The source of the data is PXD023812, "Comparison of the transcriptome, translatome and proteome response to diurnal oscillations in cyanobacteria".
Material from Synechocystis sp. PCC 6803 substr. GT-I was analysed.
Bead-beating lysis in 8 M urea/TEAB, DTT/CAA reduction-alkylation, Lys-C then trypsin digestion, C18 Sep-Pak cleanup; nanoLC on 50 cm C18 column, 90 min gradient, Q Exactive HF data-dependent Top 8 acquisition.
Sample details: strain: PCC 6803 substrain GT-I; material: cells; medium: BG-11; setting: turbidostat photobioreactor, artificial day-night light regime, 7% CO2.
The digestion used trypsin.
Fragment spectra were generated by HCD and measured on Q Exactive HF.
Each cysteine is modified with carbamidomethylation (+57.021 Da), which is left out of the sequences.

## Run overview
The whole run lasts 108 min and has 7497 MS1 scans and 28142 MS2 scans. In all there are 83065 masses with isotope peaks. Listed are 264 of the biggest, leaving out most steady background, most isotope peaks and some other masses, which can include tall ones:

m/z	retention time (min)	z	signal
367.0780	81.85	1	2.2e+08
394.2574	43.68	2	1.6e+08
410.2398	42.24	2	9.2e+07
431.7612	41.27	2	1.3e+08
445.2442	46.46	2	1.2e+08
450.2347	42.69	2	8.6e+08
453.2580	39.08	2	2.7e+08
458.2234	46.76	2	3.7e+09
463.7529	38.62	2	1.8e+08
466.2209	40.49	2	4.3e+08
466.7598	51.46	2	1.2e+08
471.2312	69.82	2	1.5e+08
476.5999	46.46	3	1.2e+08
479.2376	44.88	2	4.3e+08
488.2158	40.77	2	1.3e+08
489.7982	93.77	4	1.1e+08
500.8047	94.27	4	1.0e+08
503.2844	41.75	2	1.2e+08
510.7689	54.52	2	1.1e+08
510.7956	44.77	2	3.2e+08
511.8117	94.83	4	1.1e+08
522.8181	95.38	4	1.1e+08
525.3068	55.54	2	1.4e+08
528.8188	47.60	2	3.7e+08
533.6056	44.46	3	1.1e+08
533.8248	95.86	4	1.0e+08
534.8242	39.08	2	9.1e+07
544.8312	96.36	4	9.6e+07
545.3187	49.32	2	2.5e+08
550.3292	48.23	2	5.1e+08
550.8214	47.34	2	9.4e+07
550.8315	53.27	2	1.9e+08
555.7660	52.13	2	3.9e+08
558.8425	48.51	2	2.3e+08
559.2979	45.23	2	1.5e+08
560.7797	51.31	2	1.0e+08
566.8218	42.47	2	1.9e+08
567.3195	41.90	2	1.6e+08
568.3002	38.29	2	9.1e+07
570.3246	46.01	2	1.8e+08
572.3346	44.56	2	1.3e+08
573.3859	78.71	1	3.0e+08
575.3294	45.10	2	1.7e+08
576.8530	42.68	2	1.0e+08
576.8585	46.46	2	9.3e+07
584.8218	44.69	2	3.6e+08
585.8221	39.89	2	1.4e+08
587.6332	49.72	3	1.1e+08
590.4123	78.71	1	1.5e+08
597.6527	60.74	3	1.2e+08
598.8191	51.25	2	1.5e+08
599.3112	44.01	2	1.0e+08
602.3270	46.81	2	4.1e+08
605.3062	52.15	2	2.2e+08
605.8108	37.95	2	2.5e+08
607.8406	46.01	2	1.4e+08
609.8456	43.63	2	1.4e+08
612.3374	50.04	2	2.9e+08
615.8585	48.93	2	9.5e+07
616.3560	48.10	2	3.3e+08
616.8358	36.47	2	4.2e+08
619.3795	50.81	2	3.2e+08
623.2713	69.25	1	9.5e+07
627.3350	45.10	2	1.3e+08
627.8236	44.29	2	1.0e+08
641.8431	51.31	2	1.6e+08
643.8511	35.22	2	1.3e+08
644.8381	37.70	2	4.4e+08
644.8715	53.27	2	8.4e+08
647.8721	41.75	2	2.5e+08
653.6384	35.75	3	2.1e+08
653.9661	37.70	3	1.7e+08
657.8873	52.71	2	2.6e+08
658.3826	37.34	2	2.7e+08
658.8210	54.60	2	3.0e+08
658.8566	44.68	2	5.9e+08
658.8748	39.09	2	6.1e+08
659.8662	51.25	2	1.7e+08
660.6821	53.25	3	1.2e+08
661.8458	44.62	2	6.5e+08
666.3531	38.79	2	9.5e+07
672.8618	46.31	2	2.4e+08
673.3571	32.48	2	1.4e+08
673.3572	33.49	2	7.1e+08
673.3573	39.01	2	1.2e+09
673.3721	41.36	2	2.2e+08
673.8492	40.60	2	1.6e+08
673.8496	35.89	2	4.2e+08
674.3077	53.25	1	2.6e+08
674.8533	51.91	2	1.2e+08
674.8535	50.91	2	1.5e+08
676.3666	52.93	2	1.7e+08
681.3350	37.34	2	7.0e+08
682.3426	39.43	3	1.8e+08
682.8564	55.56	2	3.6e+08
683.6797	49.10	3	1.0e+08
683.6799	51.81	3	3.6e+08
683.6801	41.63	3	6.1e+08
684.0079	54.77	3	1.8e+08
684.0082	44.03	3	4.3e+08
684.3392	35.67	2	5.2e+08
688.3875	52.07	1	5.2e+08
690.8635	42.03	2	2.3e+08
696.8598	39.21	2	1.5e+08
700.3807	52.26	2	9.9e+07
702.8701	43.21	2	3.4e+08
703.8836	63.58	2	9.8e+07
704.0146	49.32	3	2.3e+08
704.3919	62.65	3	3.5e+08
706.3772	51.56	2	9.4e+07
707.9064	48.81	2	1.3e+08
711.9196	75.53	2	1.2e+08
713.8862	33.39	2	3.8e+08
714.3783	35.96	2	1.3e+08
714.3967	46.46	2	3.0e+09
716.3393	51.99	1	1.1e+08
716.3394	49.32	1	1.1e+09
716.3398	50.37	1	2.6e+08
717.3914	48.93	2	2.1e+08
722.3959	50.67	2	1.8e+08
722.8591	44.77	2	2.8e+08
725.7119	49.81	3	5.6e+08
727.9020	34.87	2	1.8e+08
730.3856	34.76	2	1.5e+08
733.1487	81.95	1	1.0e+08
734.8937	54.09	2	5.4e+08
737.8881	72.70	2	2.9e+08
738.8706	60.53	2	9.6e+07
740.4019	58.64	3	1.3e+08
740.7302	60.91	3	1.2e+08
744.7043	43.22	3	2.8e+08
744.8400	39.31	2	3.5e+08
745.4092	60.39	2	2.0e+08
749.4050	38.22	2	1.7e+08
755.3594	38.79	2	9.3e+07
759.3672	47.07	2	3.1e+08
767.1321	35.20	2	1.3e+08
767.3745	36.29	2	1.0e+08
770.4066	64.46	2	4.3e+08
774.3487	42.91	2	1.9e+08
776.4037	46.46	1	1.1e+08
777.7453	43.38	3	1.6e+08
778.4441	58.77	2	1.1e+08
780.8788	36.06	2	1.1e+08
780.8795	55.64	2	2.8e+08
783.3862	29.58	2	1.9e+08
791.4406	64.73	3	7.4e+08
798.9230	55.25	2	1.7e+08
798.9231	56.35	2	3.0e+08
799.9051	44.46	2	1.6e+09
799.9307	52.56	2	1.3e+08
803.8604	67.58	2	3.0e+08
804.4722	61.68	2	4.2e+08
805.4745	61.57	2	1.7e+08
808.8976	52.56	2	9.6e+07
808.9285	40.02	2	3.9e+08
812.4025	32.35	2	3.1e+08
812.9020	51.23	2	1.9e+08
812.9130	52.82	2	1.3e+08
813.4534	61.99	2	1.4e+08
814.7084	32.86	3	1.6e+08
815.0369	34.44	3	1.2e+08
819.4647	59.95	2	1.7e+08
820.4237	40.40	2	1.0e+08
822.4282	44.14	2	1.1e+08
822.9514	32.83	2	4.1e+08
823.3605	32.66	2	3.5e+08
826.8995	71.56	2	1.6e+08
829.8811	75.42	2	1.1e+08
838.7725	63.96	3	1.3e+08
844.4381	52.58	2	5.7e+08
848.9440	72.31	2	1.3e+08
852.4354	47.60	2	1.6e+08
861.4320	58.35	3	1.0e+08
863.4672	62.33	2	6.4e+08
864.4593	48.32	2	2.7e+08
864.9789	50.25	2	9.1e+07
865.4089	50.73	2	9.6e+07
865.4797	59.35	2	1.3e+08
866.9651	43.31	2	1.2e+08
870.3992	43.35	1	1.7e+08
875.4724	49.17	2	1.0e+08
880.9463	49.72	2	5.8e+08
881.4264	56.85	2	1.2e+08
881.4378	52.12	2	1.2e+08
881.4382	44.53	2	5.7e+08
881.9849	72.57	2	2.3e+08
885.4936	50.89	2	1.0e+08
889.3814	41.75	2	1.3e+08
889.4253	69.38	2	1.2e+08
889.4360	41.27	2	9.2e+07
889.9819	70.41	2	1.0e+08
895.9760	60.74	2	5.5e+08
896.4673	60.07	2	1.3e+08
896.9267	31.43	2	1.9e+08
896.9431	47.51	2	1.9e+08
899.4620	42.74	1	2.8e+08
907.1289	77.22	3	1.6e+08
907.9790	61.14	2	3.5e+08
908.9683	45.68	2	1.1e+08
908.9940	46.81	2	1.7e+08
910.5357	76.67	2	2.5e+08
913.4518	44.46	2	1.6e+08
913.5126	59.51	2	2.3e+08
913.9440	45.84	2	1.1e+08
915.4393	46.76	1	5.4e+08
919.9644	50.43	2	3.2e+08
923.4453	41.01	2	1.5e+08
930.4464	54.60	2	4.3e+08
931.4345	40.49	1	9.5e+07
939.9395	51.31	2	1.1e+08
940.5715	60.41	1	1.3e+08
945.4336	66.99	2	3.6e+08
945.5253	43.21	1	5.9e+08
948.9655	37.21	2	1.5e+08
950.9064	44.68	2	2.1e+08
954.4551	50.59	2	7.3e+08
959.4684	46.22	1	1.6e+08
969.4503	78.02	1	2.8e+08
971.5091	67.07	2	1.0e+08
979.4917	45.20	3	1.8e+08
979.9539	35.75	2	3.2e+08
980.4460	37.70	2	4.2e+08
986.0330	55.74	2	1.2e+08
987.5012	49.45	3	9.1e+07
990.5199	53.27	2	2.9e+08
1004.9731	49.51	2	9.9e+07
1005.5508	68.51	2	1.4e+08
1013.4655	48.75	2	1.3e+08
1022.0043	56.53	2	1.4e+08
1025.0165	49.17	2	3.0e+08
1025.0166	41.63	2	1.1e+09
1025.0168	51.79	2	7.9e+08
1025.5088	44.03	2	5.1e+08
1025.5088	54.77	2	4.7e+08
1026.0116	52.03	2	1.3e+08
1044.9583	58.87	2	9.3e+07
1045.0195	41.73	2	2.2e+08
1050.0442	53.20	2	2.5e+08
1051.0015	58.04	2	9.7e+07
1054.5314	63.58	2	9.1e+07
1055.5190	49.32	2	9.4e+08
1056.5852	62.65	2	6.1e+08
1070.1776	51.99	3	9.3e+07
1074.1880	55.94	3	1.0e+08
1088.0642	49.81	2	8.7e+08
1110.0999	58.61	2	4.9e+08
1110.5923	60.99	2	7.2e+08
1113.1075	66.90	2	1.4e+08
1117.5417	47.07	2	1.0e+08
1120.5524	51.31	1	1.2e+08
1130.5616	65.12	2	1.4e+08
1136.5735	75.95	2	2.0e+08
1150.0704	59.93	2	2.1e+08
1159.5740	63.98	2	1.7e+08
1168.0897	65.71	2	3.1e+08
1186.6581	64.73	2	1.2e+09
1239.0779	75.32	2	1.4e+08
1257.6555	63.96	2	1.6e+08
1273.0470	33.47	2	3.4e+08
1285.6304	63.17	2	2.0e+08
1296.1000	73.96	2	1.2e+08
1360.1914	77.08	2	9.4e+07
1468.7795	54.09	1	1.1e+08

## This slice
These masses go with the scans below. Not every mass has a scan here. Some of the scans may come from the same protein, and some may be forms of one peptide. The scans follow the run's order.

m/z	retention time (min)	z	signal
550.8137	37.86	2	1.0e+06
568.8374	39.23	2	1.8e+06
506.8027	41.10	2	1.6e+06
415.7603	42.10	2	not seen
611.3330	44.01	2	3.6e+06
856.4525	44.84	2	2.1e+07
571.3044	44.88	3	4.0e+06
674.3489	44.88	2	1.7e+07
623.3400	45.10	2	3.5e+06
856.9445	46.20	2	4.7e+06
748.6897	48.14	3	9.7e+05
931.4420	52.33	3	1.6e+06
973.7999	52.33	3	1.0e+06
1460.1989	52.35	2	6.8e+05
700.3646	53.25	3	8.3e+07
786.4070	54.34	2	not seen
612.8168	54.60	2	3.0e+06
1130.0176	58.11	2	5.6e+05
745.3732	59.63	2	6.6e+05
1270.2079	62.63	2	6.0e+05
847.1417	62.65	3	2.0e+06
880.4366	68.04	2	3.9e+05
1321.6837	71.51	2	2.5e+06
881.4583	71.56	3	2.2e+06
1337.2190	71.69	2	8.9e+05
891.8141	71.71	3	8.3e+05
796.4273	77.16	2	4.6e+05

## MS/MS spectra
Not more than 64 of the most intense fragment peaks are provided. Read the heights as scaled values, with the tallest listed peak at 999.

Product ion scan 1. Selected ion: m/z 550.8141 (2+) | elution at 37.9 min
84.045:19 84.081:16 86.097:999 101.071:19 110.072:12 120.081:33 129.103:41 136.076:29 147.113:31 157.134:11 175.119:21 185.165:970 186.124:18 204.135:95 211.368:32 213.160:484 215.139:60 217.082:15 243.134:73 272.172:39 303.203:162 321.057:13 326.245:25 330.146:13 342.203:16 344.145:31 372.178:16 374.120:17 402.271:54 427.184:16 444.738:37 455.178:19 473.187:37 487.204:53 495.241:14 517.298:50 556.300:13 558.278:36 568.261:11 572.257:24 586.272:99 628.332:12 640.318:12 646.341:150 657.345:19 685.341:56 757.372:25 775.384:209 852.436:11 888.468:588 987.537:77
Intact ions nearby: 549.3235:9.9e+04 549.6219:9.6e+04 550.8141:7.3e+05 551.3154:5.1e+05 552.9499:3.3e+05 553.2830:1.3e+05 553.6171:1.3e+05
Top candidate: IVLEEDVVGK
Confidence: firm
Next best: -
Annotation: E-18 immonium 84.05; K-17 immonium 84.08; L/I immonium 86.10; y1-18 129.10; y1 147.11; a2 185.17; y2-18 186.12; y2 204.14; b2 213.16; LE-28 internal 215.14; LE internal 243.13; y3 303.20; b3 326.25; VLE internal 342.20; EDV internal 344.15; LEE internal 372.18; EED internal 374.12; y4 402.27; y8^2+ 444.74; EEDV internal 473.19; LEED internal 487.20; y5 517.30; y6-18 628.33; y6 646.34; y7-18 757.37; y7 775.38; y8 888.47; y9 987.54

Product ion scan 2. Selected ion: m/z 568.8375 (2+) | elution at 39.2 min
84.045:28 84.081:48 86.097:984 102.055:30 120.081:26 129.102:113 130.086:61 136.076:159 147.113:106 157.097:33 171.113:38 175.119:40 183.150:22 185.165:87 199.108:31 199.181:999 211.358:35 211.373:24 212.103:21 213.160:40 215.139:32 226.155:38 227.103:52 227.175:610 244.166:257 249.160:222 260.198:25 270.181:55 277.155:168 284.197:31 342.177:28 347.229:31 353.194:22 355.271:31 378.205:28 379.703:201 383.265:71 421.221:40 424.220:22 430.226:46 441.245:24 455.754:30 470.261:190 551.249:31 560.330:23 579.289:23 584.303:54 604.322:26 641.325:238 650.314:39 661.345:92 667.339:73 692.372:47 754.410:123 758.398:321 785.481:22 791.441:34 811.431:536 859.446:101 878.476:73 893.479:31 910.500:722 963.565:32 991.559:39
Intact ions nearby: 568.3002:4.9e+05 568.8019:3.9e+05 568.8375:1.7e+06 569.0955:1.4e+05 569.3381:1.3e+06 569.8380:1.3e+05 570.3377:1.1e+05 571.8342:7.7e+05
Top candidate: LIVGLGNPEPK
Confidence: firm
Next best: -
Annotation: E-18 immonium 84.05; K-17 immonium 84.08; L/I immonium 86.10; E immonium 102.06; y1-18 129.10; y1-17 130.09; y1 147.11; VG internal 157.10; GL internal 171.11; IV-28 internal 185.17; PE-28 internal 199.11; a2 199.18; NP internal 212.10; IV internal 213.16; y2-18 226.16; PE internal 227.10; b2 227.18; y2 244.17; IVG internal 270.18; GLGN internal 342.18; a4 355.27; b4 383.27; y9^2+ 455.75; y4 470.26; y5 584.30; y6 641.33; y7 754.41; y8 811.43; y9-17 893.48; y9 910.50

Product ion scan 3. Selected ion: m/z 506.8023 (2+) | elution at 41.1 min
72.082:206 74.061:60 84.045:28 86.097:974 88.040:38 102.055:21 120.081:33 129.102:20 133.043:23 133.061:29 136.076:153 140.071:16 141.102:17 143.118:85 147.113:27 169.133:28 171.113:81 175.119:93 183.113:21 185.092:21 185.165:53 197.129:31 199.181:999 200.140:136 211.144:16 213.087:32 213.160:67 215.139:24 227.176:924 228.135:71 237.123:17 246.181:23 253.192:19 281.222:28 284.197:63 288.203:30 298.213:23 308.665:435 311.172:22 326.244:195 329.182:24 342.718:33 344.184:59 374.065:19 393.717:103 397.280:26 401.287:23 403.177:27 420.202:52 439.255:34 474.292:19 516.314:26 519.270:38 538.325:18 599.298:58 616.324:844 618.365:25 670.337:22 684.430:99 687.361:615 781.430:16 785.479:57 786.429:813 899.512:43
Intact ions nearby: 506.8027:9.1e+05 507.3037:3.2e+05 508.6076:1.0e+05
Top candidate: LLVAPVNMR
Confidence: firm
Next best: -
Annotation: V immonium 72.08; L/I immonium 86.10; VA-28 internal 143.12; PV-28 internal 169.13; VA internal 171.11; y1 175.12; LV-28 internal 185.17; PV internal 197.13; a2 199.18; LV internal 213.16; b2 227.18; LVA internal 284.20; y5^2+ 308.67; PVN internal 311.17; b3 326.24; y6^2+ 344.18; y7^2+ 393.72; b4 397.28; y3-17 403.18; y3 420.20; y4 519.27; y5-17 599.30; y5 616.32; y6-17 670.34; y6 687.36; y7 786.43; y8 899.51

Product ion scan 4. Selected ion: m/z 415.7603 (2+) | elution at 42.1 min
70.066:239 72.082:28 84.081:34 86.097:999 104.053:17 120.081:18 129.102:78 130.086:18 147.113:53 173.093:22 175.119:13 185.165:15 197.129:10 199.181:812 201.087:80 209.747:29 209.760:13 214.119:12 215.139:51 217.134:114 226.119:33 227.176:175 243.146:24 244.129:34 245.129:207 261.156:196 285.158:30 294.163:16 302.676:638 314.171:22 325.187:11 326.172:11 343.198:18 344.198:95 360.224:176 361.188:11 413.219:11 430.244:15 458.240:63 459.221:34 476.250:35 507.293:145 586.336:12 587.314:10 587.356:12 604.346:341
Top candidate: none found

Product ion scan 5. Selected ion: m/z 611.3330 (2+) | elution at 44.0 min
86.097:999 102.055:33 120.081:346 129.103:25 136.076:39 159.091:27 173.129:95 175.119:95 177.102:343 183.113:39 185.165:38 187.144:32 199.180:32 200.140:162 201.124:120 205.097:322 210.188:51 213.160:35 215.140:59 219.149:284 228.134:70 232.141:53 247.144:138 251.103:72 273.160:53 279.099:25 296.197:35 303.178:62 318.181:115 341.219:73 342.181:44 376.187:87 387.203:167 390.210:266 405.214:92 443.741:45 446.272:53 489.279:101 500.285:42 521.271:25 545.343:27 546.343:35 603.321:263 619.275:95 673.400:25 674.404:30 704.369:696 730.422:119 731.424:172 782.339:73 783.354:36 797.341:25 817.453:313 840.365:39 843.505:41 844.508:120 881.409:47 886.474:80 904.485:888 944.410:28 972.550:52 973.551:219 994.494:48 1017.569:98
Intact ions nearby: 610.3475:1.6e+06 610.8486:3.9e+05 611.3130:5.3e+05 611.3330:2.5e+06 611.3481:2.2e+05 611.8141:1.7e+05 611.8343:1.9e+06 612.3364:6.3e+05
Top candidate: GFISLTNVSAGR
Confidence: firm
Next best: -
Annotation: L/I immonium 86.10; F immonium 120.08; IS-28 internal 173.13; y1 175.12; a2 177.10; IS-18 internal 183.11; LT-28 internal 187.14; IS internal 201.12; b2 205.10; LT internal 215.14; y2 232.14; y3 303.18; b3 318.18; b4-18 387.20; y4 390.21; b4 405.21; y9-18^2+ 443.74; y5 489.28; b5-18 500.29; y6 603.32; y7 704.37; y8 817.45; y9-18 886.47; y9 904.49; y10 1017.57
Likely interfering peptide: FVELGQVSAIR (2+), giving b2 247.14; b3 376.19; y4 446.27; y5 545.34; y6 673.40; y7 730.42; y8 843.51; y9 972.55

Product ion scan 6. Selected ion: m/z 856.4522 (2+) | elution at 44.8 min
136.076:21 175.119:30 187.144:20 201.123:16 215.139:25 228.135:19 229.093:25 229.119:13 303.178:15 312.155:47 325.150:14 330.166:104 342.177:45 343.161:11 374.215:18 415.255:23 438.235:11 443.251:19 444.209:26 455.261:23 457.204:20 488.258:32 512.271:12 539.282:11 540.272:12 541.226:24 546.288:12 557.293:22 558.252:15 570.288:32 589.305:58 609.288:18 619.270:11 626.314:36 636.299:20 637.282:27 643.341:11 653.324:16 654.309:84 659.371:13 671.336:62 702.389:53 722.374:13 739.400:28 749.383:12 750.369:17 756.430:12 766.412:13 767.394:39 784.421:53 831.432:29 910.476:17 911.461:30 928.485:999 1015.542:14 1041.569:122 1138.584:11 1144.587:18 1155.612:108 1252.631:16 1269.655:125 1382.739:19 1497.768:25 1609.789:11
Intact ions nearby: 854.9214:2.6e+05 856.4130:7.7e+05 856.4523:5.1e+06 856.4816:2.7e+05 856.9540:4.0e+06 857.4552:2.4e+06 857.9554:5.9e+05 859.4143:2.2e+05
Top candidate: ITDLNNLPELTNAQR
Confidence: firm
Next best: -
Annotation: y1 175.12; a2 187.14; DL-28 internal 201.12; b2 215.14; LN internal 228.14; NN internal 229.09; DL internal 229.12; y2 303.18; b3-18 312.16; b3 330.17; LNN internal 342.18; DLN internal 343.16; y3 374.22; a4 415.26; b4 443.25; TDLN internal 444.21; LNNL internal 455.26; DLNN internal 457.20; y4 488.26; b5-18 539.28; b5-17 540.27; b5 557.29; y5 589.31; PELTNA internal 626.31; a6 643.34; b6-18 653.32; b6-17 654.31; b6 671.34; y6 702.39; y13^2+ 749.38; a7 756.43; b7-18 766.41; b7-17 767.39; b7 784.42; y7 831.43; y8-18 910.48; y8-17 911.46; y8 928.49; y9 1041.57; y10-17 1138.58; y10 1155.61; y11-17 1252.63; y11 1269.66; y12 1382.74; y13 1497.77

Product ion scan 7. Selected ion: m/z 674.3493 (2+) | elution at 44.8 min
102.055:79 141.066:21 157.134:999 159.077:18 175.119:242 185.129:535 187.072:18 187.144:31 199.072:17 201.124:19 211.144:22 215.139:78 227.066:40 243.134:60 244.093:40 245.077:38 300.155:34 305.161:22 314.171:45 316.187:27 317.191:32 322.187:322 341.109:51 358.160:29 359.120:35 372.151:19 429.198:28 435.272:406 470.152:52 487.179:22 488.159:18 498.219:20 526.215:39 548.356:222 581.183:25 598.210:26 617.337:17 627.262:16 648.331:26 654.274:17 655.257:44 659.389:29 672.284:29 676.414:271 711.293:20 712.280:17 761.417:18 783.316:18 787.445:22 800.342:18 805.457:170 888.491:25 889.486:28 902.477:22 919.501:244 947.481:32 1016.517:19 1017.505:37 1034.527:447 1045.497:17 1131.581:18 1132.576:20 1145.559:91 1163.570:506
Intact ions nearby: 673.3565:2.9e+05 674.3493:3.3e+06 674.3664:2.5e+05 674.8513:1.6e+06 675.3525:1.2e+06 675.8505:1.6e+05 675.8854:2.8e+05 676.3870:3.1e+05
Top candidate: ALEDNEQILFR
Confidence: firm
Next best: -
Annotation: E immonium 102.06; a2 157.13; y1 175.12; b2 185.13; LE-28 internal 215.14; ED-18 internal 227.07; LE internal 243.13; NE internal 244.09; ED internal 245.08; y2-17 305.16; b3 314.17; y2 322.19; EDN-18 internal 341.11; LED internal 358.16; EDN internal 359.12; NEQ internal 372.15; b4 429.20; y3 435.27; DNEQ internal 487.18; EDNE internal 488.16; b5-17 526.22; y4 548.36; b6-18 654.27; b6-17 655.26; y5-17 659.39; b6 672.28; y5 676.41; b7-17 783.32; y6-18 787.45; b7 800.34; y6 805.46; y7-17 902.48; y7 919.50; y8-18 1016.52; y8-17 1017.51; y8 1034.53; y9-18 1145.56; y9 1163.57

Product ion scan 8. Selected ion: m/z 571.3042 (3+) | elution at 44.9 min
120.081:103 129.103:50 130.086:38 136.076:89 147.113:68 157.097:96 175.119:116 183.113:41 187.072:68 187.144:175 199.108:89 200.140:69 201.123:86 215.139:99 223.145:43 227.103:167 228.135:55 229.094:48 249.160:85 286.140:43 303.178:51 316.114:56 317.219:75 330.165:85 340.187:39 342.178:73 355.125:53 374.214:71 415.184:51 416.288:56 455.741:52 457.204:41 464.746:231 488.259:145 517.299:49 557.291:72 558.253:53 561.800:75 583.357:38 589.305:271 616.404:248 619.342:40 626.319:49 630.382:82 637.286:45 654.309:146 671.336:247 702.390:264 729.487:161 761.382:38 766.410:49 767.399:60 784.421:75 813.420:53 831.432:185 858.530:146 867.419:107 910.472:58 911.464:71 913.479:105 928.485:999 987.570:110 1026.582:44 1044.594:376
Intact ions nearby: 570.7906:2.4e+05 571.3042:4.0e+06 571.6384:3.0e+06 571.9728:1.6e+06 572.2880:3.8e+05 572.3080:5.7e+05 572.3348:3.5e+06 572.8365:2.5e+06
The same neutral mass as scan 6, in a different charge state and at about the same time. Recurring here: scan 6's y1, y2, y3, y4, y5, y6, y7 and y8.
Top candidate: ITDLNNLPELTNAQR
Confidence: firm
Next best: -
Annotation: y1 175.12; a2 187.14; PE-28 internal 199.11; LN-28 internal 200.14; b2 215.14; PE internal 227.10; LN internal 228.14; NN internal 229.09; y2 303.18; b3 330.17; LPE internal 340.19; LNN internal 342.18; y3 374.21; y8-18^2+ 455.74; DLNN internal 457.20; y8^2+ 464.75; y4 488.26; b5 557.29; y5 589.31; PELTNA internal 626.32; b6-17 654.31; b6 671.34; y6 702.39; b7-18 766.41; b7-17 767.40; b7 784.42; y7-18 813.42; y7 831.43; y8-18 910.47; y8-17 911.46; y8 928.49

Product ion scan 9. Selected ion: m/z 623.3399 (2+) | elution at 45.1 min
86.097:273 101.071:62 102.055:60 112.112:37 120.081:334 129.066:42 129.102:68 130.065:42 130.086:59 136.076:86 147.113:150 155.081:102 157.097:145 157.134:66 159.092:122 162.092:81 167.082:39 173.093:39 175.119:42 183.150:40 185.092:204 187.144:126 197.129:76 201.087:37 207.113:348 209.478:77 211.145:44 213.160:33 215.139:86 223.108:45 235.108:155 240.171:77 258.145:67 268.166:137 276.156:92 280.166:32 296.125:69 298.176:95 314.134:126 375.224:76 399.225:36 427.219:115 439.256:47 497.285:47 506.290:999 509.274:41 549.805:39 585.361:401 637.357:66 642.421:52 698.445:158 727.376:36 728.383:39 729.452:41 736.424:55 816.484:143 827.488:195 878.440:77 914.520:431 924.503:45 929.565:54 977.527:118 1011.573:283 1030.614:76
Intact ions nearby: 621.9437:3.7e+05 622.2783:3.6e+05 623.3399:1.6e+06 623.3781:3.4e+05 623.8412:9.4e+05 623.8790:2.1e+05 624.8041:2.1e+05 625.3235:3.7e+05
Top candidate: FSPSELPIVEK
Confidence: firm
Next best: -
Annotation: L/I immonium 86.10; E immonium 102.06; F immonium 120.08; y1-18 129.10; y1-17 130.09; y1 147.11; SP-28 internal 157.10; SP-18 internal 167.08; LP-28 internal 183.15; SP internal 185.09; a2 207.11; LP internal 211.15; IV internal 213.16; b2 235.11; y2-18 258.15; y2 276.16; PSE-18 internal 296.13; PSE internal 314.13; y3 375.22; PSEL internal 427.22; PIVE internal 439.26; y9-18^2+ 497.29; y9^2+ 506.29; y10^2+ 549.81; y5 585.36; PSELPI internal 637.36; y6 698.45; y7 827.49; y8 914.52; y9 1011.57

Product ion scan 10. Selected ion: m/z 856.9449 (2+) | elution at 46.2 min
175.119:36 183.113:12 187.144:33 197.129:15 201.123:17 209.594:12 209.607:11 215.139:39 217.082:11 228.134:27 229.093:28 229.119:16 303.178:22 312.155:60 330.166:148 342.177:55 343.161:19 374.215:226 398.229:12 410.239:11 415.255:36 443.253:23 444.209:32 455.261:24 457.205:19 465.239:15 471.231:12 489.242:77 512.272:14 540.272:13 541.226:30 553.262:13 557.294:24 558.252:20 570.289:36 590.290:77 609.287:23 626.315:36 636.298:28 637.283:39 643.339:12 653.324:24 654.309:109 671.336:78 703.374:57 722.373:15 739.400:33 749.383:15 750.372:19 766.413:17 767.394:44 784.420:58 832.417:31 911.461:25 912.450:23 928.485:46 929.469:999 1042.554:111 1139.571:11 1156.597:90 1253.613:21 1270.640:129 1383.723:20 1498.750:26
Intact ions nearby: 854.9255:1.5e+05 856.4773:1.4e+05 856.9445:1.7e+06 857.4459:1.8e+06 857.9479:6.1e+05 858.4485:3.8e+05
Compared with scan 8, the neutral mass is about 0.98 Da heavier. The peaks in common include scan 8's b2, b3, b5, b6, b7, y1, y2 and y3. Moved by the same mass: scan 8's y4 to 489.24, y5 to 590.29, y6 to 703.37, y7 to 832.42, y8 to 929.47.
Top candidate: ITDLNNLPELTN(deam)AQR
Confidence: firm
Next best: -
Annotation: y1 175.12; a2 187.14; b2-18 197.13; DL-28 internal 201.12; b2 215.14; TD internal 217.08; LN internal 228.13; NN internal 229.09; DL internal 229.12; y2 303.18; b3-18 312.16; b3 330.17; LNN internal 342.18; DLN internal 343.16; y3 374.22; a4 415.26; b4 443.25; TDLN internal 444.21; LNNL internal 455.26; DLNN internal 457.21; y8^2+ 465.24; y4-18 471.23; y4 489.24; b5-17 540.27; b5 557.29; y10-17^2+ 570.29; y5 590.29; a6 643.34; b6-18 653.32; b6-17 654.31; b6 671.34; y6 703.37; b7-18 766.41; b7-17 767.39; b7 784.42; y7 832.42; y8-18 911.46; y8-17 912.45; y8 929.47; y9 1042.55; y10-17 1139.57; y10 1156.60; y11-17 1253.61; y11 1270.64; y12 1383.72; y13 1498.75

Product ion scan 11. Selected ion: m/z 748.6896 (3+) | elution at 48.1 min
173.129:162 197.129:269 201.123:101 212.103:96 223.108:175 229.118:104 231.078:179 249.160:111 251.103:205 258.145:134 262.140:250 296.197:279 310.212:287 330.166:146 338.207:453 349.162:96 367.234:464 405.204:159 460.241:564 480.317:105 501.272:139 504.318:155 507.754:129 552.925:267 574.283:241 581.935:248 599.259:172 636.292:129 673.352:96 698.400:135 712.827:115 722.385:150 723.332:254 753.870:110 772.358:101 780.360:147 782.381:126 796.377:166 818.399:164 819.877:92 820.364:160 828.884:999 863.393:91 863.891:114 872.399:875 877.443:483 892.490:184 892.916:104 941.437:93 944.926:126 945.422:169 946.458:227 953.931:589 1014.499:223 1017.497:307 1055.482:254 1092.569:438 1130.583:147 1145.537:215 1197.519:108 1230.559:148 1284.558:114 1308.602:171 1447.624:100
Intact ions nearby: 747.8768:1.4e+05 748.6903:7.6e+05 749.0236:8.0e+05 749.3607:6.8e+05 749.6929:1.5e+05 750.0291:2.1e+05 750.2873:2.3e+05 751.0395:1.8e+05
Top candidate: (pyro)-QLIYSPNHYMHGFVNPTDK
Confidence: firm
Next best: -
Annotation: a2 197.13; PN internal 212.10; YS-28 internal 223.11; YS internal 251.10; y2 262.14; a3 310.21; b3 338.21; PNH internal 349.16; y4 460.24; b4 501.27; y9^2+ 507.75; y5 574.28; y16^3+ 636.29; y6 673.35; b12^2+ 712.83; y12^2+ 723.33; y13^2+ 780.36; y14-18^2+ 819.88; y14-17^2+ 820.36; y14^2+ 828.88; y15-18^2+ 863.39; y15-17^2+ 863.89; y15^2+ 872.40; y8 877.44; b15^2+ 892.92; b16^2+ 941.44; y16-18^2+ 944.93; y16-17^2+ 945.42; y16^2+ 953.93; y9 1014.50; y10 1145.54; b10 1230.56; y11 1308.60

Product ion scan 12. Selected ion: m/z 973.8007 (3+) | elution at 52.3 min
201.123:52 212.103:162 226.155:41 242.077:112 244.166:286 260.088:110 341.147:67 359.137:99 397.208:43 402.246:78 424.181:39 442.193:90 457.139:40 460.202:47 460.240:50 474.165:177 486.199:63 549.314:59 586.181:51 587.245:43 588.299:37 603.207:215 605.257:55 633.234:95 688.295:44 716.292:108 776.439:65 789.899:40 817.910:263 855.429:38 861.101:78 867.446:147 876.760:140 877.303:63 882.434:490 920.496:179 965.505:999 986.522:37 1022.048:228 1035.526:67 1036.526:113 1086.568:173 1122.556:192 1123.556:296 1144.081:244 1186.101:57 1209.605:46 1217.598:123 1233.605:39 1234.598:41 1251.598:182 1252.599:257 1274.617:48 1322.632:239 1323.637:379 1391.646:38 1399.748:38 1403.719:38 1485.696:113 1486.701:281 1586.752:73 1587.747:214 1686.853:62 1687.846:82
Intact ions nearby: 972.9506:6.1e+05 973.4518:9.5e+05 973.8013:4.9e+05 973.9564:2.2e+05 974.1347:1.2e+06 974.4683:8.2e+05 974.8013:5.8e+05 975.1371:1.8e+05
Top candidate: (pyro)-QYPNM(ox)DELPVVGGAGRGDLYSIQSEPK
Confidence: good
Next best: -
Annotation: y2-18 226.16; y2 244.17; PNM(ox) internal 359.14; QSEP internal 442.19; y4 460.24; PNM(ox)D internal 474.17; b4 486.20; y5 588.30; PNM(ox)DE internal 603.21; b5 633.23; PNM(ox)DEL internal 716.29; y16^2+ 817.91; y17^2+ 867.45; b7 877.30; y25^3+ 882.43; y19^2+ 965.51; y20^2+ 1022.05; y21^2+ 1086.57; y22^2+ 1144.08; y23^2+ 1217.60; y24^2+ 1274.62

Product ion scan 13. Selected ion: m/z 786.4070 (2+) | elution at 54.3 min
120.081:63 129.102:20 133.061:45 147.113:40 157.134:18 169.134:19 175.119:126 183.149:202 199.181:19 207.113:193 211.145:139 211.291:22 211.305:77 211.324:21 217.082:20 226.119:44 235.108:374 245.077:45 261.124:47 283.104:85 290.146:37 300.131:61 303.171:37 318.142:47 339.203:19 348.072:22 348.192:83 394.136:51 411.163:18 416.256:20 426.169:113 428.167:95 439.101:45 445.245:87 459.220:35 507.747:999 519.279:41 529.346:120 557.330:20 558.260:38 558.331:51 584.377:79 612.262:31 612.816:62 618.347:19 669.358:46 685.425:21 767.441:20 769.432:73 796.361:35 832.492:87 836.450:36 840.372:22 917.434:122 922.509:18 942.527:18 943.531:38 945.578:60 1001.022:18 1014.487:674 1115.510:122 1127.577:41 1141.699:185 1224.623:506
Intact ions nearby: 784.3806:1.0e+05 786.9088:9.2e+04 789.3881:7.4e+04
Top candidate: SFLPLPPNLSSEDR
Confidence: firm
Next best: -
Annotation: F immonium 120.08; y1 175.12; LP-28 internal 183.15; a2 207.11; LP internal 211.15; SE internal 217.08; b2 235.11; ED internal 245.08; y2 290.15; b3 348.19; b4 445.25; y8^2+ 459.22; y9^2+ 507.75; b5 558.33; y11^2+ 612.82; y12^2+ 669.36; y8 917.43; y9 1014.49; y10 1127.58; y11 1224.62

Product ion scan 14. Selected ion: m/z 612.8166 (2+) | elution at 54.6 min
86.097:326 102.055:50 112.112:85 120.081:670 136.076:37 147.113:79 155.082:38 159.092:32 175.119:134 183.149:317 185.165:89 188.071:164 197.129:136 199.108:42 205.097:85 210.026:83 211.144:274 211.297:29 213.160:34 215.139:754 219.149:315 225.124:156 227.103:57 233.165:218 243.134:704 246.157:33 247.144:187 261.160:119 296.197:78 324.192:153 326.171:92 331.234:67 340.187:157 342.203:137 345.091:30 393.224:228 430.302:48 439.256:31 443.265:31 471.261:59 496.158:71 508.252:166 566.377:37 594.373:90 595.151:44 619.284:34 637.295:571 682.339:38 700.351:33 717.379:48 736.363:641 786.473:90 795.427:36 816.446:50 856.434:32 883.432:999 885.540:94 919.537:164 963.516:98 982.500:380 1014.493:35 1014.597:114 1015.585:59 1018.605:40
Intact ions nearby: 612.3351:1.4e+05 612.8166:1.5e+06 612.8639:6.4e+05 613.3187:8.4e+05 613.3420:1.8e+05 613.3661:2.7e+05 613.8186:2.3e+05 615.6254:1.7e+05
Top candidate: ELVFVEDFAR
Confidence: firm
Next best: -
Annotation: L/I immonium 86.10; a1 102.06; F immonium 120.08; y1 175.12; LV-28 internal 185.17; LV internal 213.16; a2 215.14; VF-28 internal 219.15; b2-18 225.12; b2 243.13; y2 246.16; VF internal 247.14; b3-18 324.19; b3 342.20; y3 393.22; b4-18 471.26; y4 508.25; y5-18 619.28; y5 637.30; b6 717.38; y6 736.36; y7 883.43; y8 982.50

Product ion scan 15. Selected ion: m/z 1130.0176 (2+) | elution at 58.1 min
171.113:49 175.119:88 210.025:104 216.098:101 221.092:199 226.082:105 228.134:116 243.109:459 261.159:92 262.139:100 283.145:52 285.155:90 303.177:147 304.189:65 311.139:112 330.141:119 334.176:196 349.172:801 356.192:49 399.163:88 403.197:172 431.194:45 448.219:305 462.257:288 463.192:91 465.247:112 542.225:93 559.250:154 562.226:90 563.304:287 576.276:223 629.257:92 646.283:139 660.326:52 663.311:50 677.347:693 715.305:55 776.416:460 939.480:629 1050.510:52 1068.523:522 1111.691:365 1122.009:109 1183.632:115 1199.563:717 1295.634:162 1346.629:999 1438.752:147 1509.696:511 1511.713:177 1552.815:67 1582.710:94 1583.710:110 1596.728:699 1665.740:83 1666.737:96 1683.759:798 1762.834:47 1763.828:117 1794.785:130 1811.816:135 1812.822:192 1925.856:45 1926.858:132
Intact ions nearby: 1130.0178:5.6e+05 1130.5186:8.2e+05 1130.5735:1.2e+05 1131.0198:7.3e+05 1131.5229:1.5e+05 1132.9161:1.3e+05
Top candidate: YGINQSSYFMEYVNTISDK
Confidence: firm
Next best: -
Annotation: GI internal 171.11; QS internal 216.10; b2 221.09; IN internal 228.13; NQ internal 243.11; y2 262.14; YF-28 internal 283.15; GIN internal 285.16; YF internal 311.14; NQS internal 330.14; b3 334.18; y3 349.17; INQ internal 356.19; b4-17 431.19; b4 448.22; y4 462.26; b5-17 559.25; y5 563.30; b5 576.28; b6-17 646.28; y6-17 660.33; b6 663.31; y6 677.35; y7 776.42; y8 939.48; y9-18 1050.51; y9 1068.52; y10 1199.56; y11 1346.63; y12 1509.70; y13 1596.73; y14-18 1665.74; y14-17 1666.74; y14 1683.76; y15-17 1794.79; y15 1811.82; y15 iso1 1812.82; y16 1925.86

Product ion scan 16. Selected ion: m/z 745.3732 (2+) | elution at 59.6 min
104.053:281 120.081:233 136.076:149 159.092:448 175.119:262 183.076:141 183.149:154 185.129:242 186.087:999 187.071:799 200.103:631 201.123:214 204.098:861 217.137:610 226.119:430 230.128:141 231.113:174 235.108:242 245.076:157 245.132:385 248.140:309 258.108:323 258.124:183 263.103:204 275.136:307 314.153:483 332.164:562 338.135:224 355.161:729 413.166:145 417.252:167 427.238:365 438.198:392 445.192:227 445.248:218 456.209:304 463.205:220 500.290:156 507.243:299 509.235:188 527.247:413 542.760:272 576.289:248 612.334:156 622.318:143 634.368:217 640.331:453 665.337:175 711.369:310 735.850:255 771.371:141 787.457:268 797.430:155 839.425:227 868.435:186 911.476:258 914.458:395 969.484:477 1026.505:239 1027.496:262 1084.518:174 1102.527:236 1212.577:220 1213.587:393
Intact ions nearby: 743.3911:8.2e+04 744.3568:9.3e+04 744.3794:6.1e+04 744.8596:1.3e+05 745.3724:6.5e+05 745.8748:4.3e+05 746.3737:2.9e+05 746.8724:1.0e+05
Top candidate: MLSLMPQETALAQG
Confidence: firm
Next best: -
Annotation: M immonium 104.05; y2-18 186.09; y2-17 187.07; y2 204.10; a2 217.14; b2 245.13; y3-17 258.11; y3 275.14; b3-18 314.15; b3 332.16; PQE internal 355.16; a4 417.25; b4-18 427.24; b4 445.25; PQET internal 456.21; PQETA internal 527.25; b5 576.29; PQETAL internal 640.33; y9 914.46; y10-18 1027.50; b10-18 1084.52; b10 1102.53

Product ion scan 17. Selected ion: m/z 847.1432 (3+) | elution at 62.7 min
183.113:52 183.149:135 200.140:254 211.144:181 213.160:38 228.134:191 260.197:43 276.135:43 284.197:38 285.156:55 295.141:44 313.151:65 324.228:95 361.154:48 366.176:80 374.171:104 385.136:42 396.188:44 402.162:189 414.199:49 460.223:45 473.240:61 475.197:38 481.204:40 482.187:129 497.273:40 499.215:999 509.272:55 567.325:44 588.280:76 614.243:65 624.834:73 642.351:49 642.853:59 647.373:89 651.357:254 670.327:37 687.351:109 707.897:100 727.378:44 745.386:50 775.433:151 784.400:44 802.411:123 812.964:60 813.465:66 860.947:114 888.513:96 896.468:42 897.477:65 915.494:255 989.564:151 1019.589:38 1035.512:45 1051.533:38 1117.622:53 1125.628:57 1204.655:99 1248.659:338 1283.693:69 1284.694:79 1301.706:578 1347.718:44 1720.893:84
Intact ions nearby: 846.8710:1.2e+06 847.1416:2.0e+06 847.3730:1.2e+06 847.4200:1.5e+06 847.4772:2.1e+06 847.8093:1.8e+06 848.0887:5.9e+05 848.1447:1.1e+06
Top candidate: ELFQQVGIPILPSQTIQNTTALK
Confidence: firm
Next best: -
Annotation: y2 260.20; PSQ-18 internal 295.14; PSQ internal 313.15; IPI internal 324.23; PSQT internal 414.20; y12-18^2+ 642.35; y12-18^2+ iso1 642.85; y6 647.37; y12^2+ 651.36; y13^2+ 707.90; b6-18 727.38; b6 745.39; y7 775.43; b7-18 784.40; b7 802.41; y15^2+ 812.96; y15^2+ iso1 813.47; y8 888.51; b8-18 897.48; b8 915.49; y9 989.56; y10 1117.62; b10 1125.63; y11 1204.66; y12-18 1283.69; y12-18 iso1 1284.69; y12 1301.71
Likely interfering peptide: NLGWDYAPFEVPQEVLDYTRK (3+), giving b2 228.13; b3 285.16; y4 567.33; y10 1248.66; y14 1720.89

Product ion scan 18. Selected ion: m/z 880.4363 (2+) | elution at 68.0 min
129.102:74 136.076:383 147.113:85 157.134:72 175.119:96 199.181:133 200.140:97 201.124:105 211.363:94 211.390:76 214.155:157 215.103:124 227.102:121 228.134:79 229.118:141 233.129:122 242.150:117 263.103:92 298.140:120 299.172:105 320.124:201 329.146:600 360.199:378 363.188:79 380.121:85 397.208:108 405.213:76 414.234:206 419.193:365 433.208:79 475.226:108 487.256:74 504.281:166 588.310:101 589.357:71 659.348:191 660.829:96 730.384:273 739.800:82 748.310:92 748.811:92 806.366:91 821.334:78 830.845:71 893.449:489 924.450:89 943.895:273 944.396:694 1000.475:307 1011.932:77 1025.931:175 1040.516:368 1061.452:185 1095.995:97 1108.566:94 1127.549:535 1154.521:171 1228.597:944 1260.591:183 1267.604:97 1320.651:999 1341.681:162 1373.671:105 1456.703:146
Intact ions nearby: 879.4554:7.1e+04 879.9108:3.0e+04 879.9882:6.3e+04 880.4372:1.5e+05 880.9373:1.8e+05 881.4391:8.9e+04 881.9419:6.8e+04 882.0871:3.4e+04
Top candidate: VGFDITSFYAALDGQR
Confidence: firm
Next best: -
Annotation: a2 129.10; Y immonium 136.08; y1 175.12; GFD internal 320.12; y3 360.20; b4 419.19; GFDI internal 433.21; y4 475.23; y5 588.31; y6 659.35; y7 730.38; y8 893.45; y9 1040.52; y10 1127.55; y11 1228.60; y12 1341.68; y13 1456.70

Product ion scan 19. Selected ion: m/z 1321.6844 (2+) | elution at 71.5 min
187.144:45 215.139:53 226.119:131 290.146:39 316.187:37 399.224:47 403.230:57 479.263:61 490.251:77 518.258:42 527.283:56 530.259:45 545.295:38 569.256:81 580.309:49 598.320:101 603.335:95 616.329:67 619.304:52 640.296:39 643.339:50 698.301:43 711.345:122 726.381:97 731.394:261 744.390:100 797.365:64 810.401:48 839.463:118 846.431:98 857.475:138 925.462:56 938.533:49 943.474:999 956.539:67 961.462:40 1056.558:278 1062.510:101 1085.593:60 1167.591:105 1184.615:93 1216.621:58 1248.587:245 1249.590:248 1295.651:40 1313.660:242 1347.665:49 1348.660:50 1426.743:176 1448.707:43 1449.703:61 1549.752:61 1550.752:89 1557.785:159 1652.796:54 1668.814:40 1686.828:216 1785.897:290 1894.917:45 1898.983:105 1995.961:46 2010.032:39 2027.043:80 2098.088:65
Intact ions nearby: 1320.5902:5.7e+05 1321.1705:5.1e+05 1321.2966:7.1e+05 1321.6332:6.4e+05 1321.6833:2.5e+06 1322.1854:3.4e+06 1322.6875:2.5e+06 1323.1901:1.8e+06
Top candidate: TITTQAQIVEMLEQLPDGALDEVK
Confidence: firm
Next best: -
Annotation: a2 187.14; b2 215.14; b3 316.19; b4-18 399.22; y4 490.25; b5-18 527.28; b5 545.30; PDGALD internal 569.26; b6-18 598.32; y5 603.34; b6 616.33; b7-18 726.38; y7 731.39; b7 744.39; b8-18 839.46; b8 857.48; y9-18 925.46; b9-18 938.53; y9 943.47; b9 956.54; y10 1056.56; b10 1085.59; y11-17 1167.59; y11 1184.62; b11 1216.62; y12-18 1295.65; y12 1313.66; y13 1426.74; y14 1557.79; y15-18 1668.81; y15 1686.83; y16 1785.90; y17 1898.98; y18 2027.04; y19 2098.09
Likely interfering peptide: MTPQPGVPAEEAAAAVAAESSTGTWTTVWTDNLTDLDR (3+), giving y2 290.15; y3 403.23; y4 518.26; y5 619.30; b7 711.35; y7 846.43; y8 961.46; y9 1062.51; y10 1248.59; y11 1347.67; y12 1448.71; y13 1549.75

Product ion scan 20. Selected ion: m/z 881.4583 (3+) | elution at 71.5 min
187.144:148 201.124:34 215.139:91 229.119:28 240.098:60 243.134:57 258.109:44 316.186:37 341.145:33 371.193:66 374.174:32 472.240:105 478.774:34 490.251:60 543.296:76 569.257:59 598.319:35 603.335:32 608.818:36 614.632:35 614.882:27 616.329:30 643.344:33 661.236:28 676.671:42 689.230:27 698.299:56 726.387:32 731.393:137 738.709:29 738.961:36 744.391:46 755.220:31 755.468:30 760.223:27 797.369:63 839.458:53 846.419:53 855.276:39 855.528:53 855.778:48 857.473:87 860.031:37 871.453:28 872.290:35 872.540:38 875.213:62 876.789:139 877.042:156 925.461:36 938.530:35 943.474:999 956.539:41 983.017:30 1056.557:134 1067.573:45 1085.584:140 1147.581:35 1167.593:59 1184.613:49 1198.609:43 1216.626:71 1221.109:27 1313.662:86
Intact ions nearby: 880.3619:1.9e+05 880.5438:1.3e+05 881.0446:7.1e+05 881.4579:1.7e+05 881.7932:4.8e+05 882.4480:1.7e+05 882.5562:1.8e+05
The same neutral mass as scan 19, at another charge and at about the same time. The peaks in common include that scan's b11, y4, y5, y7, y9, y10, y11 and y12.
Top candidate: TITTQAQIVEMLEQLPDGALDEVK
Confidence: firm
Next best: -
Annotation: a2 187.14; VE-28 internal 201.12; b2 215.14; VE internal 229.12; EQ-18 internal 240.10; LE internal 243.13; EQ internal 258.11; b3 316.19; PDGA internal 341.15; LEQ internal 371.19; EML internal 374.17; y9^2+ 472.24; y4 490.25; PDGALD internal 569.26; b6-18 598.32; y5 603.34; b6 616.33; y7 731.39; b7 744.39; b8-18 839.46; y8 846.42; b8 857.47; y9-18 925.46; b9-18 938.53; y9 943.47; b9 956.54; y10 1056.56; b10-18 1067.57; b10 1085.58; y11-17 1167.59; y11 1184.61; b11-18 1198.61; b11 1216.63; y12 1313.66

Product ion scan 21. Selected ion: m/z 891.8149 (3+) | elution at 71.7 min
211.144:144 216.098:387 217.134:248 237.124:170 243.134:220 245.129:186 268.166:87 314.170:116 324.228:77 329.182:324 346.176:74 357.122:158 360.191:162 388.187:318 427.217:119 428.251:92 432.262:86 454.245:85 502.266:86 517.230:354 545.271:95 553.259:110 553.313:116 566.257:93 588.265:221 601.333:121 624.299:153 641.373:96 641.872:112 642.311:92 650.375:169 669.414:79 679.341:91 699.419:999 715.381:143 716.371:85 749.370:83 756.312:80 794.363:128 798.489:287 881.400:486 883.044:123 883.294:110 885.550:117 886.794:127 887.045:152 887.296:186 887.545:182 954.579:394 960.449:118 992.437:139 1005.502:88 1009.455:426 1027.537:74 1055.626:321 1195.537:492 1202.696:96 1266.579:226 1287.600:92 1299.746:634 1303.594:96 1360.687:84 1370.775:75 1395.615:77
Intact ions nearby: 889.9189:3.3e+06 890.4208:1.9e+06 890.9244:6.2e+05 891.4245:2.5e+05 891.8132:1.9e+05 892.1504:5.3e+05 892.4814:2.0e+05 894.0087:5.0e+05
Top candidate: TNLVASFPITDGSAPFTGVVPGLWVK
Confidence: good
Next best: -
Annotation: b2 216.10; PGL internal 268.17; b3 329.18; PFT internal 346.18; PITD internal 427.22; b4 428.25; y3 432.26; PGLW internal 454.25; PFTGV internal 502.27; PGLWV internal 553.31; PFTGVV internal 601.33; y12-18^2+ 641.37; y12-18^2+ iso1 641.87; y12^2+ 650.38; y6 699.42; b7-18 715.38; y7 798.49; y9 954.58; b10-17 1027.54; y10 1055.63; y11 1202.70; y12 1299.75; y13 1370.78

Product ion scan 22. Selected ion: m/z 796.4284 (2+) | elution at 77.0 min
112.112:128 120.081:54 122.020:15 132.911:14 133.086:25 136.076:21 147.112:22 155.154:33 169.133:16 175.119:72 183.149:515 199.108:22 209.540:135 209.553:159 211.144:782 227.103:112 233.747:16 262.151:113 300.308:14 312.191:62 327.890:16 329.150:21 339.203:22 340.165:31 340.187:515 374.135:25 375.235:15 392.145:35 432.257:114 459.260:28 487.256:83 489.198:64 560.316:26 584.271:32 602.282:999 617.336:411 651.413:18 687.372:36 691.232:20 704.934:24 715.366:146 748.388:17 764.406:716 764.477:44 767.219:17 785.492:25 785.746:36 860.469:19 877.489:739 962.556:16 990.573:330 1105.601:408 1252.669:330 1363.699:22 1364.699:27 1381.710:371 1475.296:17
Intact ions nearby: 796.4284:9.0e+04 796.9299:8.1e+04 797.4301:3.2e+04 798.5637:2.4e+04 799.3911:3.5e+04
Top candidate: none found

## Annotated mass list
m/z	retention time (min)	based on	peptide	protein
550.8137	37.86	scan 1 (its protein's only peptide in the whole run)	IVLEEDVVGK	fni (rests on one peptide)
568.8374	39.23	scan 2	LIVGLGNPEPK	pth
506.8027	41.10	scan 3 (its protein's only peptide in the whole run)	LLVAPVNMR	ppk (rests on one peptide)
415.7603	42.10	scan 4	unknown	-
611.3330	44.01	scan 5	GFISLTNVSAGR	Slr1385 protein (P73168)
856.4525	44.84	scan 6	ITDLNNLPELTNAQR	Sll1785 protein (P73600)
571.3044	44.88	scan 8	ITDLNNLPELTNAQR	Sll1785 protein (P73600)
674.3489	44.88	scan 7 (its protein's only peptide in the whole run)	ALEDNEQILFR	purQ (rests on one peptide)
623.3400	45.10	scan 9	FSPSELPIVEK	pth
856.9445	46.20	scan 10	ITDLNNLPELTN(deam)AQR	Sll1785 protein (P73600)
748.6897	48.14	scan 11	(pyro)-QLIYSPNHYMHGFVNPTDK	Sll1785 protein (P73600)
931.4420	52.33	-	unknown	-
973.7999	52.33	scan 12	(pyro)-QYPNM(ox)DELPVVGGAGRGDLYSIQSEPK	Sll1785 protein (P73600)
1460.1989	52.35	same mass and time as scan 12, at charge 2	(pyro)-QYPNM(ox)DELPVVGGAGRGDLYSIQSEPK	Sll1785 protein (P73600)
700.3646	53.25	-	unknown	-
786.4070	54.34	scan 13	SFLPLPPNLSSEDR	sucC
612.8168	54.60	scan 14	ELVFVEDFAR	Slr0583 protein (Q55412)
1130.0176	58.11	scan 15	YGINQSSYFMEYVNTISDK	Sll1785 protein (P73600)
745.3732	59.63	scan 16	MLSLMPQETALAQG	sucC
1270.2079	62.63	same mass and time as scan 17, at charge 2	ELFQQVGIPILPSQTIQNTTALK	sucC
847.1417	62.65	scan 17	ELFQQVGIPILPSQTIQNTTALK	sucC
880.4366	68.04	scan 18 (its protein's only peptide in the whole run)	VGFDITSFYAALDGQR	Slr6056 protein (Q6YRU8) (rests on one peptide)
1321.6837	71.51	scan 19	TITTQAQIVEMLEQLPDGALDEVK	Ssr6048 protein (Q6YRV6)
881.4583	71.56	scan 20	TITTQAQIVEMLEQLPDGALDEVK	Ssr6048 protein (Q6YRV6)
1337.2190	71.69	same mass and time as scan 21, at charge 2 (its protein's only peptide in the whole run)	TNLVASFPITDGSAPFTGVVPGLWVK	Sll1268 protein (P73549) (rests on one peptide)
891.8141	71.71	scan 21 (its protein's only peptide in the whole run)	TNLVASFPITDGSAPFTGVVPGLWVK	Sll1268 protein (P73549) (rests on one peptide)
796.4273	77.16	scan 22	unknown	-

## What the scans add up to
- Scans 2 and 9: 2 peptides of Peptidyl-tRNA hydrolase (pth, Q59989). These scans cover residues 5-15 and 153-163 of its 194 residues.
- Scans 6, 8, 10, 11, 12 and 15: 4 peptides of Sll1785 protein (sll1785, P73600). These scans cover residues 112-157, 192-206 and 216-234 of its 268 residues.
- Scans 13, 16 and 17: 3 peptides of Succinate--CoA ligase (sucC, P72927). These scans cover residues 10-32, 313-326 and 388-401 of its 401 residues.